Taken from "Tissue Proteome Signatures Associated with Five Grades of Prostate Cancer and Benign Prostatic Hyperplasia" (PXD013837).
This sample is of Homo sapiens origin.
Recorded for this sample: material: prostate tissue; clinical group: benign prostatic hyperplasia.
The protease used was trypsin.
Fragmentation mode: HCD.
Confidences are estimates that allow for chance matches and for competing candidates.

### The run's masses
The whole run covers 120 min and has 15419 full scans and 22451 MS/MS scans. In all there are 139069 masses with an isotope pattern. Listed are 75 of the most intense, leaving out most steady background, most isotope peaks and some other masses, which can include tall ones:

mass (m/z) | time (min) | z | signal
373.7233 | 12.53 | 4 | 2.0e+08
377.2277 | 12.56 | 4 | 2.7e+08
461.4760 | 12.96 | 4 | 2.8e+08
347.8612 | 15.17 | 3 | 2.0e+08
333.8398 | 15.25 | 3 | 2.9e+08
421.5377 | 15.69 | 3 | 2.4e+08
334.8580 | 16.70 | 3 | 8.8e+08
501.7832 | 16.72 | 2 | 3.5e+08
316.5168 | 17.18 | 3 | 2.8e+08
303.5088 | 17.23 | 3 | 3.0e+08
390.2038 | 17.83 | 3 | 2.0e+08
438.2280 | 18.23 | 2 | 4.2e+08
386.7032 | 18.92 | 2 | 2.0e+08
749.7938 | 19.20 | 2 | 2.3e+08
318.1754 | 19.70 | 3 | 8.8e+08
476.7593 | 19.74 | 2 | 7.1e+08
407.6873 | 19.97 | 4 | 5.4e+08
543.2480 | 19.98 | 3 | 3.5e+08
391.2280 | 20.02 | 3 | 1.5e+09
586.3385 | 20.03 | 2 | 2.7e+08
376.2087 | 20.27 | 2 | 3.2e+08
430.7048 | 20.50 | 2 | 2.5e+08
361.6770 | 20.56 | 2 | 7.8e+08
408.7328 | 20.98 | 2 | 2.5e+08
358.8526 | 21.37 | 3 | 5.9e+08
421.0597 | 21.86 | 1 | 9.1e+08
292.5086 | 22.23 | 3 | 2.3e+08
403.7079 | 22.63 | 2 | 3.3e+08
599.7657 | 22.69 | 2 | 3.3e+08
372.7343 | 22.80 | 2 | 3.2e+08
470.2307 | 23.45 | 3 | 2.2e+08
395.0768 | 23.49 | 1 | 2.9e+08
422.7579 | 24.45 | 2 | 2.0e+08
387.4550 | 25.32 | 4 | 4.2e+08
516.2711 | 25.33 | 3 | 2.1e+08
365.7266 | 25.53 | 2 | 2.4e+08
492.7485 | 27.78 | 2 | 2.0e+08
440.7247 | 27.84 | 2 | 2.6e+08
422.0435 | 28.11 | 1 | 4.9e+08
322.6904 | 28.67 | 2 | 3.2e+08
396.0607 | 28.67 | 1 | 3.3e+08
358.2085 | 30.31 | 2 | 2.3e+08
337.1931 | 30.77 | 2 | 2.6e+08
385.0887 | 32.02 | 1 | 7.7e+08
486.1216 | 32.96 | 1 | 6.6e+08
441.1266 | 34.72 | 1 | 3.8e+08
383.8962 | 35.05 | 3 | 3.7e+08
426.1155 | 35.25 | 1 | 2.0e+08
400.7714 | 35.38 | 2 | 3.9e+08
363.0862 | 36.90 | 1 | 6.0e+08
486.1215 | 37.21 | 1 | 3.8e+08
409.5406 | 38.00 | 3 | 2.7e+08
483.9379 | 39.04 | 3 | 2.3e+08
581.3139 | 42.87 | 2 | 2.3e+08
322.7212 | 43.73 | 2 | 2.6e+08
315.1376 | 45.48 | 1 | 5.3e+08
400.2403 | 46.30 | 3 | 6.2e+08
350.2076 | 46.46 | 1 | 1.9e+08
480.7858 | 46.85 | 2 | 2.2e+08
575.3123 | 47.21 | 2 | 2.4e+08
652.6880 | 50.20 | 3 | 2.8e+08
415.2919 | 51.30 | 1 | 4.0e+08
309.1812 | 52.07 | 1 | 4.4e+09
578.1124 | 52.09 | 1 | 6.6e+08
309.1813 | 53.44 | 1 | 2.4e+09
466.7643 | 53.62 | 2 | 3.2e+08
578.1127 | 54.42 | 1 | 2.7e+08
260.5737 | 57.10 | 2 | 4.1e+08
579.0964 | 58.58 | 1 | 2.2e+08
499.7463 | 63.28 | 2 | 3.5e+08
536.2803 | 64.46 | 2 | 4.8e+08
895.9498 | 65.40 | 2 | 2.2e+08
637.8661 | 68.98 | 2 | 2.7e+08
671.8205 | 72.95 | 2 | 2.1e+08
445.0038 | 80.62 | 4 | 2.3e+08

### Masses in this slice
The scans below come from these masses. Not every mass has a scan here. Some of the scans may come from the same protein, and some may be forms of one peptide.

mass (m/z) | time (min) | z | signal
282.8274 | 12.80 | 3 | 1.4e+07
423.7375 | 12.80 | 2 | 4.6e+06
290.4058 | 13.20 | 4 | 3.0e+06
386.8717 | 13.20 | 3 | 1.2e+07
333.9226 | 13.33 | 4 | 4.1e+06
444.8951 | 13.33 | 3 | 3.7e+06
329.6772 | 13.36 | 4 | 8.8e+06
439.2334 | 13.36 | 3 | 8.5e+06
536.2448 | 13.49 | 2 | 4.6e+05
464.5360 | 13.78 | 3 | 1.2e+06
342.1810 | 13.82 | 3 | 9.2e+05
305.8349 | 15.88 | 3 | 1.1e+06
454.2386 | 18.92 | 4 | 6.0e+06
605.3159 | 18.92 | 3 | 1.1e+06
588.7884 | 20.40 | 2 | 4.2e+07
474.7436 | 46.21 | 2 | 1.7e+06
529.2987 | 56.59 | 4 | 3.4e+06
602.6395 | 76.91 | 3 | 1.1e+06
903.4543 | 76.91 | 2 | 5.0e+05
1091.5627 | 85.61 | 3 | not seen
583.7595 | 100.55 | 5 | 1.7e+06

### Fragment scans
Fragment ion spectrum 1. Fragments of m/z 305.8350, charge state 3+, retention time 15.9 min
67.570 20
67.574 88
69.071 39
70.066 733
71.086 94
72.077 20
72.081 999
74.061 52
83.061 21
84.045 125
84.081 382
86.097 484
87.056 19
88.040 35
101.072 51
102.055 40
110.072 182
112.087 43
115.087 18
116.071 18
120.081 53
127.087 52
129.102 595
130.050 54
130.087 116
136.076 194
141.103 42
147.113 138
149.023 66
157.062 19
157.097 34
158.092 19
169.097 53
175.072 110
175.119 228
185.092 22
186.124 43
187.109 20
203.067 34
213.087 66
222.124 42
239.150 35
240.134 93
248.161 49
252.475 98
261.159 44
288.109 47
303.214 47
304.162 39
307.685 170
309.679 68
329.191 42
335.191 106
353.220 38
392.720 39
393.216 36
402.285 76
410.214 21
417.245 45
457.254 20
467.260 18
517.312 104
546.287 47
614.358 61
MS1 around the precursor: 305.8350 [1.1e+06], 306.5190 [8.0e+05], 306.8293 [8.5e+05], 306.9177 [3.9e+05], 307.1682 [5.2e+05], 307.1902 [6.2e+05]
Rank 1: VDSPDVKR, probability 98%
From: Hepatoma-derived growth factor-related protein 2 (HDGFL2, Q7Z4V5)
Annotation:
m/z 72.081: V immonium
m/z 70.066: P immonium
m/z 84.081: K-NH3 immonium
m/z 175.119: y(1)
m/z 307.685: y(5)^2+
m/z 517.312: y(4)
m/z 402.285: y(3)
m/z 614.358: y(5)
m/z 303.214: y(2)
m/z 112.087: R-NH3 immonium
m/z 88.040: D immonium
m/z 187.109: a(2)
m/z 158.092: y(1)-NH3

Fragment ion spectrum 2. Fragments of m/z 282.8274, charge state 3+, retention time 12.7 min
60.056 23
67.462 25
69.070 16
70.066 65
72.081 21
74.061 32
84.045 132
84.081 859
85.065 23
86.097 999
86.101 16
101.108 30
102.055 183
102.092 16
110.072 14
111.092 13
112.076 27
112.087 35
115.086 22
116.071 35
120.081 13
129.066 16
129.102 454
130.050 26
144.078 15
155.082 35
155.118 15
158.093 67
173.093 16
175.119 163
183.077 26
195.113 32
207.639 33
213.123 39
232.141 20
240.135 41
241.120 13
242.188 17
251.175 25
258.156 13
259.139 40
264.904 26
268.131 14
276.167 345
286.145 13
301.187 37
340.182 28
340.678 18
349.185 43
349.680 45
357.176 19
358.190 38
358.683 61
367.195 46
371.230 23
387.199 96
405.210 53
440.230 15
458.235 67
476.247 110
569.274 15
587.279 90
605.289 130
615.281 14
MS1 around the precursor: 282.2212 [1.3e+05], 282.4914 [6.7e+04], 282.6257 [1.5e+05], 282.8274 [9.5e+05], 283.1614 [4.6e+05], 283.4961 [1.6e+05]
Rank 1: LKEAETR, probability 99%
From: Tropomyosin alpha-1 chain (TPM1, P09493) (or a close relative)
Annotation:
m/z 86.097: L/I immonium
m/z 84.081: K-NH3 immonium
m/z 276.167: y(2)
m/z 102.055: E immonium
m/z 175.119: y(1)
m/z 84.045: E-H2O immonium
m/z 605.289: y(5)
m/z 476.247: y(4)
m/z 387.199: y(3)-H2O
m/z 587.279: y(5)-H2O
m/z 158.093: y(1)-NH3
m/z 458.235: y(4)-H2O
m/z 358.683: y(6)-NH3^2+
m/z 405.210: y(3)
m/z 367.195: y(6)^2+
m/z 259.139: y(2)-NH3
m/z 213.123: b(4)-NH3^2+
m/z 358.190: y(6)-H2O^2+
m/z 112.087: R-NH3 immonium
m/z 74.061: T immonium
m/z 101.108: K immonium
m/z 371.230: b(3)
m/z 242.188: b(2)
m/z 258.156: y(2)-H2O

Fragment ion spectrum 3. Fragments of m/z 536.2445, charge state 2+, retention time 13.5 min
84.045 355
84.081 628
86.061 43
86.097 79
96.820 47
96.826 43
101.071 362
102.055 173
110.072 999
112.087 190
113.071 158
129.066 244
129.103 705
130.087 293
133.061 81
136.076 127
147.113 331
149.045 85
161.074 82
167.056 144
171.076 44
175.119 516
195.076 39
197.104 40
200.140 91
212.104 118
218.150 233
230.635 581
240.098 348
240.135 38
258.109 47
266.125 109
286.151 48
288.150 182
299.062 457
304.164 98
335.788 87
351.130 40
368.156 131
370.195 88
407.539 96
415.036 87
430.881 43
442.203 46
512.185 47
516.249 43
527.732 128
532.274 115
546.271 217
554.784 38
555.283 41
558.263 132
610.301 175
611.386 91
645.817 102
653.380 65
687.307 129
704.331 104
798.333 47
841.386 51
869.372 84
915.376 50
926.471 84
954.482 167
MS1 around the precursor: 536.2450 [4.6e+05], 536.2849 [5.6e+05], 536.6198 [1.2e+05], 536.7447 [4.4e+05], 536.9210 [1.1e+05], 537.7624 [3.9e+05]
Rank 1: (pyro)-QQQEDRER, probability 98%
From: EMILIN-1 (EMILIN1, Q9Y6C2)
Annotation:
m/z 175.119: y(1)
m/z 101.071: Q immonium
m/z 84.045: a(1)
m/z 240.098: b(2)
m/z 112.087: R-NH3 immonium
m/z 288.150: y(4)^2+
m/z 102.055: E immonium
m/z 558.263: y(4)-NH3
m/z 368.156: b(3)
m/z 687.307: y(5)-NH3
m/z 527.732: precursor-NH3^2+
m/z 212.104: a(2)
m/z 704.331: y(5)
m/z 304.164: y(2)
m/z 286.151: y(2)-H2O
m/z 351.130: b(3)-NH3

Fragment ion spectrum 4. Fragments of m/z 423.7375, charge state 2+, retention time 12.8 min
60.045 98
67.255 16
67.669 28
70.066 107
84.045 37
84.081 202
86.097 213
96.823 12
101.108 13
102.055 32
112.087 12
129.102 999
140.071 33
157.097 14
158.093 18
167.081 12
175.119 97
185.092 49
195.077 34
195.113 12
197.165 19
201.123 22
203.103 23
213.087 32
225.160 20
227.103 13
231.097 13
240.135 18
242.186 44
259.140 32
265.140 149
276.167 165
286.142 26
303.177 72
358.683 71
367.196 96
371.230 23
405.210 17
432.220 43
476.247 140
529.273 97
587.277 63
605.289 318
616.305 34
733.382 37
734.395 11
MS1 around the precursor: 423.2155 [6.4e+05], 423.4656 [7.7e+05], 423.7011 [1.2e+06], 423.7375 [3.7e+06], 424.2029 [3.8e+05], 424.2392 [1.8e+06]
Same neutral mass as scan 2, at another charge and at about the same time. Shared peaks include scan 2's b(2), b(3), y(1), y(2), y(3), y(4), y(5) and y(6)^2+.
Rank 1: LKEAETR, probability 99%
From: Tropomyosin alpha-1 chain (TPM1, P09493) (or a close relative)
Annotation:
m/z 605.289: y(5)
m/z 86.097: L/I immonium
m/z 84.081: K-NH3 immonium
m/z 276.167: y(2)
m/z 476.247: y(4)
m/z 175.119: y(1)
m/z 367.196: y(6)^2+
m/z 358.683: y(6)-NH3^2+
m/z 587.277: y(5)-H2O
m/z 242.186: b(2)
m/z 84.045: E-H2O immonium
m/z 733.382: y(6)
m/z 259.140: y(2)-NH3
m/z 102.055: E immonium
m/z 371.230: b(3)
m/z 225.160: b(2)-NH3
m/z 158.093: y(1)-NH3
m/z 405.210: y(3)
m/z 101.108: K immonium
m/z 112.087: R-NH3 immonium

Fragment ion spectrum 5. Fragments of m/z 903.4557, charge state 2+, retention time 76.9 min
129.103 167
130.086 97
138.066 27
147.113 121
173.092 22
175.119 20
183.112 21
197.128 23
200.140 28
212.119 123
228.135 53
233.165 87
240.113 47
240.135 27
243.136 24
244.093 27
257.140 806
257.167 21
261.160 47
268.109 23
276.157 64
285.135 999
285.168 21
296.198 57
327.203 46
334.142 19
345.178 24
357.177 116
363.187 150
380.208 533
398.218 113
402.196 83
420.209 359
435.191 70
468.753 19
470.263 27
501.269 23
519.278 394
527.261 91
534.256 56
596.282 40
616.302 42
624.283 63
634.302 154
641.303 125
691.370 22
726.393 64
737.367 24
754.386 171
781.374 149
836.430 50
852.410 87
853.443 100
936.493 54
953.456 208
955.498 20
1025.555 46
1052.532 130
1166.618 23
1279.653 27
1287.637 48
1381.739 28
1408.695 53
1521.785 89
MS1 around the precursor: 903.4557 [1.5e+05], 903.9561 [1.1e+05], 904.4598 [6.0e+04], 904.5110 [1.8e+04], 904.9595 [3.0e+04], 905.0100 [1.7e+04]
Rank 1: HFLENLVTAFDVGSEK, probability 99%
From: Collagen alpha-1(XIV) chain (COL14A1, Q05707)
Annotation:
m/z 285.135: b(2)
m/z 257.140: a(2)
m/z 380.208: b(3)-H2O
m/z 519.278: y(5)
m/z 420.209: y(4)
m/z 953.456: y(9)
m/z 754.386: b(6)
m/z 129.103: y(1)-H2O
m/z 634.302: y(6)
m/z 363.187: y(3)
m/z 781.374: y(7)
m/z 1052.532: y(10)
m/z 641.303: b(5)
m/z 147.113: y(1)
m/z 357.177: internal LEN
m/z 398.218: b(3)
m/z 130.086: y(1)-NH3
m/z 527.261: b(4)
m/z 1521.785: y(14)
m/z 852.410: y(8)
m/z 233.165: internal FL-CO
m/z 402.196: y(4)-H2O
m/z 435.191: internal TAFD
m/z 276.157: y(2)
m/z 726.393: a(6)
m/z 624.283: b(5)-NH3
m/z 936.493: b(8)-H2O
m/z 1408.695: y(13)
m/z 228.135: internal NL
m/z 836.430: b(7)-NH3
m/z 1287.637: b(11)
m/z 261.160: internal FL
m/z 327.203: internal NLV
m/z 200.140: internal NL-CO
m/z 244.093: internal EN
m/z 1279.653: y(12)
m/z 470.263: internal LENL
m/z 737.367: b(6)-NH3
m/z 345.178: y(3)-H2O
m/z 243.136: internal LE
m/z 501.269: y(5)-H2O
m/z 173.092: internal TA
m/z 468.753: b(8)-H2O^2+
m/z 334.142: internal AFD

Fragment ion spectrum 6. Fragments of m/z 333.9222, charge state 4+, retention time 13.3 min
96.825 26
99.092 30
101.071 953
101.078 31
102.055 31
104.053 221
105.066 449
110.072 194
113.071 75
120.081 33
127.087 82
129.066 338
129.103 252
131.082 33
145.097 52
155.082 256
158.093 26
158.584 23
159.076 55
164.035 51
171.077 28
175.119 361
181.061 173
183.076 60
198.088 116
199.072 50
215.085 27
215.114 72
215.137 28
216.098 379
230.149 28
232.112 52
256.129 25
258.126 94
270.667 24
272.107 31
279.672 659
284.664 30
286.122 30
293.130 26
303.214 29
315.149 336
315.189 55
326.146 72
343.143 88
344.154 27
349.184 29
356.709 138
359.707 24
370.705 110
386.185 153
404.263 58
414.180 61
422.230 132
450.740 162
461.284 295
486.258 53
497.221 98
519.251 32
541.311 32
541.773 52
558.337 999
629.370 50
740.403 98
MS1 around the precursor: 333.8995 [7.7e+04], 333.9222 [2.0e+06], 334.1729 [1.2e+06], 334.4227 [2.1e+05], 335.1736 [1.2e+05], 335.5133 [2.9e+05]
Rank 1: GASQAGMTAPGTKR, probability 99%
From: Calponin-1 (CNN1, P51911)
Annotation:
m/z 558.337: y(5)
m/z 101.071: a(2)
m/z 279.672: y(5)^2+
m/z 216.098: b(3)
m/z 175.119: y(1)
m/z 129.066: b(2)
m/z 461.284: y(4)
m/z 155.082: internal PG
m/z 104.053: M immonium
m/z 450.740: y(9)-H2O^2+
m/z 356.709: y(7)-H2O^2+
m/z 422.230: y(8)-H2O^2+
m/z 198.088: b(3)-H2O
m/z 127.087: internal PG-CO
m/z 326.146: b(4)-H2O
m/z 404.263: y(3)
m/z 159.076: internal AS
m/z 315.189: y(6)^2+
m/z 486.258: y(10)-H2O^2+
m/z 629.370: y(6)
m/z 131.082: internal AS-CO
m/z 541.311: y(5)-NH3
m/z 303.214: y(2)
m/z 230.149: internal TK
m/z 344.154: b(4)
m/z 158.093: y(1)-NH3
m/z 256.129: internal PGT
m/z 270.667: y(5)-H2O^2+

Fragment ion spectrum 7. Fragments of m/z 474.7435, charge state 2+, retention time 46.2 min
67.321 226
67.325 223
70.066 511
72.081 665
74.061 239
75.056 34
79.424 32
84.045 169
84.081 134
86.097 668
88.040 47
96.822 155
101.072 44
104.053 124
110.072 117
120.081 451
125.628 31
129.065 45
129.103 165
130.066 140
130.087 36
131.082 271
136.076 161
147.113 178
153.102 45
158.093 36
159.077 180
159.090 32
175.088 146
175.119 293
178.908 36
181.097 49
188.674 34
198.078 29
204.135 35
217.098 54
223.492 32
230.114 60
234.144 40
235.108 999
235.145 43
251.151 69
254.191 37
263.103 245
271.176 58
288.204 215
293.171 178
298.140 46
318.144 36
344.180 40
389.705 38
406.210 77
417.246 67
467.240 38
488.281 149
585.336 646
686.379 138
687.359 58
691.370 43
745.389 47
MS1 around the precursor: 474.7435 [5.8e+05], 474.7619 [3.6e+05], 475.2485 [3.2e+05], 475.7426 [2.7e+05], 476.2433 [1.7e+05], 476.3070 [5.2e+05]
Rank 1: DFTPAELR, probability 99%
From: Membrane-associated progesterone receptor component 1 (PGRMC1, O00264)
Annotation:
m/z 235.108: a(2)
m/z 86.097: L/I immonium
m/z 585.336: y(5)
m/z 70.066: P immonium
m/z 120.081: F immonium
m/z 175.119: y(1)
m/z 263.103: b(2)
m/z 74.061: T immonium
m/z 288.204: y(2)
m/z 293.171: y(5)^2+
m/z 84.045: E-H2O immonium
m/z 488.281: y(4)
m/z 686.379: y(6)
m/z 417.246: y(3)
m/z 271.176: y(2)-NH3
m/z 88.040: a(1)
m/z 298.140: internal PAE
m/z 158.093: y(1)-NH3

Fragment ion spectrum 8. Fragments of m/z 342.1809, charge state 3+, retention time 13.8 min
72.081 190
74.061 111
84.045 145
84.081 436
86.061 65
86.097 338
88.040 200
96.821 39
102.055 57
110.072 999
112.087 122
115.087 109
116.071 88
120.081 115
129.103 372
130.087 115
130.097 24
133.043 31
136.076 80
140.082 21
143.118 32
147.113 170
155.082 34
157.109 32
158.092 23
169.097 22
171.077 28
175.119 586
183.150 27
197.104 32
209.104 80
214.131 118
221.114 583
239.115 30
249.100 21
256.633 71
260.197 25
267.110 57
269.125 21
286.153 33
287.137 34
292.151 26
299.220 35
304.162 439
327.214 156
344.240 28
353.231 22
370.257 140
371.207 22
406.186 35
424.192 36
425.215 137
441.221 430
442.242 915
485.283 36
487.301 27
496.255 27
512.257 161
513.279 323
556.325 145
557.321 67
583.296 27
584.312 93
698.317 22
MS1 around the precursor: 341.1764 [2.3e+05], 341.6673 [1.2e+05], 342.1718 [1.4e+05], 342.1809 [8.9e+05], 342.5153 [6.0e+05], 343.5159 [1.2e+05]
Rank 1: RGLDAAHER, probability 99%
From: Synemin (SYNM, O15061)
Annotation:
m/z 110.072: H immonium
m/z 442.242: b(4)
m/z 175.119: y(1)
m/z 221.114: y(3)^2+
m/z 304.162: y(2)
m/z 441.221: y(3)
m/z 86.097: L/I immonium
m/z 513.279: b(5)
m/z 88.040: D immonium
m/z 512.257: y(4)
m/z 327.214: b(3)
m/z 556.325: a(6)
m/z 84.045: E-H2O immonium
m/z 425.215: b(4)-NH3
m/z 112.087: R-NH3 immonium
m/z 214.131: b(2)
m/z 584.312: b(6)
m/z 209.104: internal AH
m/z 256.633: y(4)^2+
m/z 267.110: internal HE
m/z 102.055: E immonium
m/z 424.192: y(3)-NH3
m/z 485.283: a(5)
m/z 299.220: a(3)
m/z 287.137: y(2)-NH3
m/z 286.153: y(2)-H2O
m/z 157.109: y(1)-H2O
m/z 197.104: b(2)-NH3
m/z 239.115: internal HE-CO
m/z 496.255: b(5)-NH3
m/z 583.296: y(5)
m/z 292.151: y(5)^2+
m/z 158.092: y(1)-NH3
m/z 698.317: y(6)
m/z 249.100: internal HE-H2O

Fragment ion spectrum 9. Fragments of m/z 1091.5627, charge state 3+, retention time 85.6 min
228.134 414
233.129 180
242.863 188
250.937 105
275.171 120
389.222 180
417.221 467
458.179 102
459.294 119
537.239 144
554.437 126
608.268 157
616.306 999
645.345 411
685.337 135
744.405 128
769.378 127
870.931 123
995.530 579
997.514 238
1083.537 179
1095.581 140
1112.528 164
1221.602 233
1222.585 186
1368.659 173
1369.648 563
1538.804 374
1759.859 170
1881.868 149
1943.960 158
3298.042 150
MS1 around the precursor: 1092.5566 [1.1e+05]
Rank 1: NLPYKGGNTLTGLALNYIFEN(deam)SFKPEAGSR, probability 35%; else NLPYKGGNTLTGLALN(deam)YIFENSFKPEAGSR, probability 10%; else NLPYKGGNTLTGLALNYIFENSFKPEAGSR at M+1, probability 10%; else something else, probability 45%
From: Collagen alpha-1(XIV) chain (COL14A1, Q05707), if the peptide is right
Annotation, assuming the first:
m/z 616.306: y(6)
m/z 1369.648: y(12)
m/z 228.134: b(2)
m/z 1222.585: y(11)
m/z 389.222: internal PYK
m/z 1759.859: y(15)
m/z 1943.960: y(17)
m/z 685.337: y(12)^2+
m/z 744.405: y(7)

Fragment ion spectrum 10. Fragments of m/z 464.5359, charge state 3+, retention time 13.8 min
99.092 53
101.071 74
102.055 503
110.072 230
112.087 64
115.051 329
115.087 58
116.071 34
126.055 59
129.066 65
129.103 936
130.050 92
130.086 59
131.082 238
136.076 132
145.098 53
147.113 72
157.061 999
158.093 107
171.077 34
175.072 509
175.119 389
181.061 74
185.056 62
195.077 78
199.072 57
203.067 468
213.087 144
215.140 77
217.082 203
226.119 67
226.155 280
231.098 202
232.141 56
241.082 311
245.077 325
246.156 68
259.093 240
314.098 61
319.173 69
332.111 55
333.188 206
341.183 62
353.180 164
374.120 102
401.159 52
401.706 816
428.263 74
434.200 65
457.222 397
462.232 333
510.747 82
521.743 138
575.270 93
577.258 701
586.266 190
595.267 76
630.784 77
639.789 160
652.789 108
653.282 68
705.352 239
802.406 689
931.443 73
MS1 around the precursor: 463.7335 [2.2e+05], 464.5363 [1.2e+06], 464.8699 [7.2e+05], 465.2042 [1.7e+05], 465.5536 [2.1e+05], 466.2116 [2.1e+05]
Rank 1: SDEEEPKDESAR, probability 99%
From: Membrane-associated progesterone receptor component 1 (PGRMC1, O00264)
Annotation:
m/z 401.706: y(7)^2+
m/z 577.258: y(5)
m/z 802.406: y(7)
m/z 175.072: a(2)
m/z 102.055: E immonium
m/z 203.067: b(2)
m/z 457.222: y(8)-H2O^2+
m/z 175.119: y(1)
m/z 462.232: y(4)
m/z 245.077: internal DE
m/z 241.082: internal EE-H2O
m/z 226.155: internal PK
m/z 259.093: internal EE
m/z 705.352: y(6)
m/z 333.188: y(3)
m/z 217.082: internal ES
m/z 231.098: internal EE-CO
m/z 586.266: y(10)-H2O^2+
m/z 353.180: y(6)^2+
m/z 521.743: y(9)-H2O^2+
m/z 652.789: y(11)^2+
m/z 158.093: y(1)-NH3
m/z 374.120: internal DEE
m/z 595.267: y(10)^2+
m/z 931.443: y(8)
m/z 246.156: y(2)
m/z 112.087: R-NH3 immonium
m/z 341.183: internal PKD
m/z 185.056: b(2)-H2O
m/z 314.098: b(3)-H2O
m/z 199.072: internal ES-H2O
m/z 332.111: b(3)

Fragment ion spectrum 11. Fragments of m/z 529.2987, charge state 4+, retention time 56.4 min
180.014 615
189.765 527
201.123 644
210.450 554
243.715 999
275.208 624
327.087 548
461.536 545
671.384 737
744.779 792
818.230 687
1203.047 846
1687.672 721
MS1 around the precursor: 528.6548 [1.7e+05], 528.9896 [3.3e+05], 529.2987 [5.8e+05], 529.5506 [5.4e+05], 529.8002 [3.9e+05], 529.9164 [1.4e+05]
Rank 1: TVDLELEAQIDILRDNKK at M+1, probability 25%; else something else, probability 75%
From: Arfaptin-1 (ARFIP1, P53367), if the peptide is right
Annotation:
m/z 671.384: y(17)^3+
m/z 201.123: b(2)
m/z 275.208: y(2)

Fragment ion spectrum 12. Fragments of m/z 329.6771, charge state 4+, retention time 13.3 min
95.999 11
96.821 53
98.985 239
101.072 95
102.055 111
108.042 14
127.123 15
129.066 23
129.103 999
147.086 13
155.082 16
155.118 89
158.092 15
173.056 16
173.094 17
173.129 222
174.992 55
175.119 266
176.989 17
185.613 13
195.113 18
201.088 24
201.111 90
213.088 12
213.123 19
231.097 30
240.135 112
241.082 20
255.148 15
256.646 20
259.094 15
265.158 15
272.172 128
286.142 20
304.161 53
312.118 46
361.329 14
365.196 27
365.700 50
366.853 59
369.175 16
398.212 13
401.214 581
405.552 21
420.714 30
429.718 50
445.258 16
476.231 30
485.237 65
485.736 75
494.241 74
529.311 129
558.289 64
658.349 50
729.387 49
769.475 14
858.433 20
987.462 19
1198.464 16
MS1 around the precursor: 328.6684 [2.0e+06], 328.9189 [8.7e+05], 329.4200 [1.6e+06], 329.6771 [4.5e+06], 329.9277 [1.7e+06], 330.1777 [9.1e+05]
Rank 1: TVKEEAEKPER, probability 99%
From: Glucosidase 2 subunit beta (PRKCSH, P14314)
Annotation:
m/z 401.214: y(3)
m/z 175.119: y(1)
m/z 173.129: a(2)
m/z 529.311: y(4)
m/z 102.055: E immonium
m/z 201.111: y(3)^2+
m/z 485.736: y(8)-H2O^2+ 13C
m/z 494.241: y(8)^2+
m/z 485.237: y(8)-H2O^2+
m/z 558.289: y(9)^2+
m/z 304.161: y(2)
m/z 429.718: y(7)^2+
m/z 658.349: b(6)
m/z 729.387: y(6)
m/z 420.714: y(7)-H2O^2+
m/z 231.097: internal EE-CO
m/z 365.196: y(6)^2+
m/z 201.088: internal EA
m/z 405.552: y(10)^3+
m/z 858.433: y(7)
m/z 241.082: internal EE-H2O
m/z 256.646: y(4)-NH3^2+
m/z 987.462: y(8)
m/z 173.094: internal EA-CO
m/z 158.092: y(1)-NH3
m/z 259.094: internal EE
m/z 265.158: y(4)^2+

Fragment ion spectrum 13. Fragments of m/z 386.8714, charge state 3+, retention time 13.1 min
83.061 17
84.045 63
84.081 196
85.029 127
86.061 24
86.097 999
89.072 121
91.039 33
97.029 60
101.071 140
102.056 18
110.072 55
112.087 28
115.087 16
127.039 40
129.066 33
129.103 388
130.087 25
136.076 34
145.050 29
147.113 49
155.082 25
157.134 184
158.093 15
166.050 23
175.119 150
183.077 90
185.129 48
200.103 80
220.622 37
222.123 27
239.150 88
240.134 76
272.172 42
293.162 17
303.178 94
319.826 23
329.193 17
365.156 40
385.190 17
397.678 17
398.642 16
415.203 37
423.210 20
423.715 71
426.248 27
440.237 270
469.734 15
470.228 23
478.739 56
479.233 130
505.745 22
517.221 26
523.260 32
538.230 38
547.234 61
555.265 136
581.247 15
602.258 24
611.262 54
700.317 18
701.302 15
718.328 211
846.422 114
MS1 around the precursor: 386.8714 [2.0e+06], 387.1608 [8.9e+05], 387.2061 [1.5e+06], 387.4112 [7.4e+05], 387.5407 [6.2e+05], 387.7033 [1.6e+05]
Rank 1: LAQKYDHQR, probability 99%
From: Calponin-1 (CNN1, P51911)
Annotation:
m/z 86.097: L/I immonium
m/z 440.237: y(3)
m/z 718.328: y(5)
m/z 84.081: K-NH3 immonium
m/z 157.134: a(2)
m/z 175.119: y(1)
m/z 101.071: Q immonium
m/z 555.265: y(4)
m/z 479.233: y(7)-NH3^2+
m/z 846.422: y(6)
m/z 303.178: y(2)
m/z 200.103: internal AQ
m/z 423.715: y(6)^2+
m/z 84.045: Q-NH3 immonium
m/z 478.739: y(7)-H2O^2+
m/z 110.072: H immonium
m/z 185.129: b(2)
m/z 220.622: y(3)^2+
m/z 415.203: y(6)-NH3^2+
m/z 136.076: Y immonium
m/z 523.260: y(8)^2+
m/z 112.087: R-NH3 immonium
m/z 423.210: y(3)-NH3
m/z 700.317: y(5)-H2O
m/z 158.093: y(1)-NH3
m/z 701.302: y(5)-NH3

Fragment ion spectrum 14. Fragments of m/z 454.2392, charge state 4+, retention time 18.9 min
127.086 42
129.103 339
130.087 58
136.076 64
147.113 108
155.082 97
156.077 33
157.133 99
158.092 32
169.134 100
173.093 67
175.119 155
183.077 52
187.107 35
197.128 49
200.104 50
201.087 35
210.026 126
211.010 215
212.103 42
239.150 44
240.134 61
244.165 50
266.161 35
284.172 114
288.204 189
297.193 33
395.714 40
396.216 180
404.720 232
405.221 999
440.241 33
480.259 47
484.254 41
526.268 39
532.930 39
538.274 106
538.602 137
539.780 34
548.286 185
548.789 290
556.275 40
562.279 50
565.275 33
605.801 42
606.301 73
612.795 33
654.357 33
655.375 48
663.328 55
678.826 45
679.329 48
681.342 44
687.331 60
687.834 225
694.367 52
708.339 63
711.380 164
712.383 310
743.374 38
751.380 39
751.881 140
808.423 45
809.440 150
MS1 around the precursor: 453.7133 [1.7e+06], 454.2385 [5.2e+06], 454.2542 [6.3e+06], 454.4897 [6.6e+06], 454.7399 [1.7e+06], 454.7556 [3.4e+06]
Against scan 13, this peptide measures about 655.34 Da heavier. Recurring here: that scan's y(1). Moved by the same mass, divided by the ion's charge: scan 13's y(3)^2+ to 548.286 (y(8)^2+ here), y(6)^2+ to 751.380 (y(11)^2+ here).
Rank 1: LAQKYDHQREQELR, probability 90%
From: Calponin-1 (CNN1, P51911)
Annotation:
m/z 288.204: y(2)
m/z 548.286: y(8)^2+
m/z 175.119: y(1)
m/z 157.133: a(2)
m/z 136.076: Y immonium
m/z 687.331: y(10)^2+
m/z 679.329: y(10)-NH3^2+ 13C
m/z 678.826: y(10)-NH3^2+
m/z 605.801: y(9)^2+
m/z 751.380: y(11)^2+
m/z 158.092: y(1)-NH3

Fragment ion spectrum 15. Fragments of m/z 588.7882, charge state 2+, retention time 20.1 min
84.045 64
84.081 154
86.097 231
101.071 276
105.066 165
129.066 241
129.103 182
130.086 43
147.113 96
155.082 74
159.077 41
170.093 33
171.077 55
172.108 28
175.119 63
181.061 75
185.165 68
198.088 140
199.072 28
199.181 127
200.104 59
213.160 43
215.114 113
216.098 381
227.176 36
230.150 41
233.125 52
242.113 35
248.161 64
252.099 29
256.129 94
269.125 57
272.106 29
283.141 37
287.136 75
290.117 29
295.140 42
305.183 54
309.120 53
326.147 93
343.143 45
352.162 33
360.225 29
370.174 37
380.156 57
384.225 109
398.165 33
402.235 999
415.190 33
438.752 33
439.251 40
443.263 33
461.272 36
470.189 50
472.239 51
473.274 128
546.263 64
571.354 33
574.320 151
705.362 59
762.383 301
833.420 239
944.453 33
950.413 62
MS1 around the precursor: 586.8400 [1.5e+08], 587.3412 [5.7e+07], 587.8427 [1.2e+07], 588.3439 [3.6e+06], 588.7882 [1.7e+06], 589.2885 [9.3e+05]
Against scan 6, this peptide measures about 156.10 Da lighter. The peaks in common include scan 6's b(2) and b(3). Moved by the same mass: scan 6's y(2) to 147.113 (y(1) here), y(3) to 248.161 (y(2) here), y(4) to 305.183 (y(3) here), y(5) to 402.235 (y(4) here), y(6) to 473.274 (y(5) here).
Rank 1: GASQAGMTAPGTK, probability 99%
From: Calponin-1 (CNN1, P51911)
Annotation:
m/z 402.235: y(4)
m/z 216.098: b(3)
m/z 762.383: y(8)
m/z 101.071: a(2)
m/z 129.066: b(2)
m/z 833.420: y(9)
m/z 129.103: y(1)-H2O
m/z 84.081: K-NH3 immonium
m/z 574.320: y(6)
m/z 198.088: b(3)-H2O
m/z 473.274: y(5)
m/z 384.225: y(4)-H2O
m/z 147.113: y(1)
m/z 256.129: internal PGT
m/z 326.147: b(4)-H2O
m/z 287.136: internal ASQ
m/z 155.082: internal PG
m/z 84.045: Q-NH3 immonium
m/z 248.161: y(2)
m/z 200.104: internal QA
m/z 705.362: y(7)
m/z 269.125: internal ASQ-H2O
m/z 305.183: y(3)
m/z 472.239: y(10)-H2O^2+
m/z 130.086: y(1)-NH3
m/z 230.150: y(2)-H2O
m/z 159.077: internal AS
m/z 415.190: b(5)
m/z 398.165: b(5)-NH3
m/z 944.453: y(10)-NH3
m/z 290.117: internal GMT
m/z 272.106: internal GMT-H2O
m/z 172.108: internal QA-CO

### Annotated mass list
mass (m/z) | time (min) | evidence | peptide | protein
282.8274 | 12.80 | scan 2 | LKEAETR | TPM1 (or a close relative)
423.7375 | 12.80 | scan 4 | LKEAETR | TPM1 (or a close relative)
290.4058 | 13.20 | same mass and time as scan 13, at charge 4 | LAQKYDHQR | CNN1
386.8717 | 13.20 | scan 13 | LAQKYDHQR | CNN1
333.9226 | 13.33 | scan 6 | GASQAGMTAPGTKR | CNN1
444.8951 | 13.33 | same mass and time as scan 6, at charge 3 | GASQAGMTAPGTKR | CNN1
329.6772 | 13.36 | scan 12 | TVKEEAEKPER | PRKCSH
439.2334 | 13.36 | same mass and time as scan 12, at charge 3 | TVKEEAEKPER | PRKCSH
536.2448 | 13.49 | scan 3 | (pyro)-QQQEDRER | EMILIN1
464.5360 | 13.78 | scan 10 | SDEEEPKDESAR | PGRMC1
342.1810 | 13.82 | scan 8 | RGLDAAHER | SYNM
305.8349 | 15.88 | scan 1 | VDSPDVKR | HDGFL2
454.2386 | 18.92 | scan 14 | LAQKYDHQREQELR | CNN1
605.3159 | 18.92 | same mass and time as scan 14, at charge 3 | LAQKYDHQREQELR | CNN1
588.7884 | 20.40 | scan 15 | GASQAGMTAPGTK | CNN1
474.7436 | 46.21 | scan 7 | DFTPAELR | PGRMC1
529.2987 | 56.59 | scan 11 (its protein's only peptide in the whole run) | TVDLELEAQIDILRDNKK at M+1 (only a guess) | ARFIP1, if the peptide is right (rests on one peptide)
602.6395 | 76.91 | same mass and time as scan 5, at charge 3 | HFLENLVTAFDVGSEK | COL14A1
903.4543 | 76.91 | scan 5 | HFLENLVTAFDVGSEK | COL14A1
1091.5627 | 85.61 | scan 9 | NLPYKGGNTLTGLALNYIFEN(deam)SFKPEAGSR (only a guess) | COL14A1, if the peptide is right
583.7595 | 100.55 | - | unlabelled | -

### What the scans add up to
- Scans 6, 13, 14 and 15: 4 peptides of Calponin-1 (CNN1, P51911). These scans cover residues 22-35 and 213-226 of its 297 residues.
- Scans 7 and 10: 2 peptides of Membrane-associated progesterone receptor component 1 (PGRMC1, O00264). These scans cover residues 72-79 and 181-192 of its 195 residues.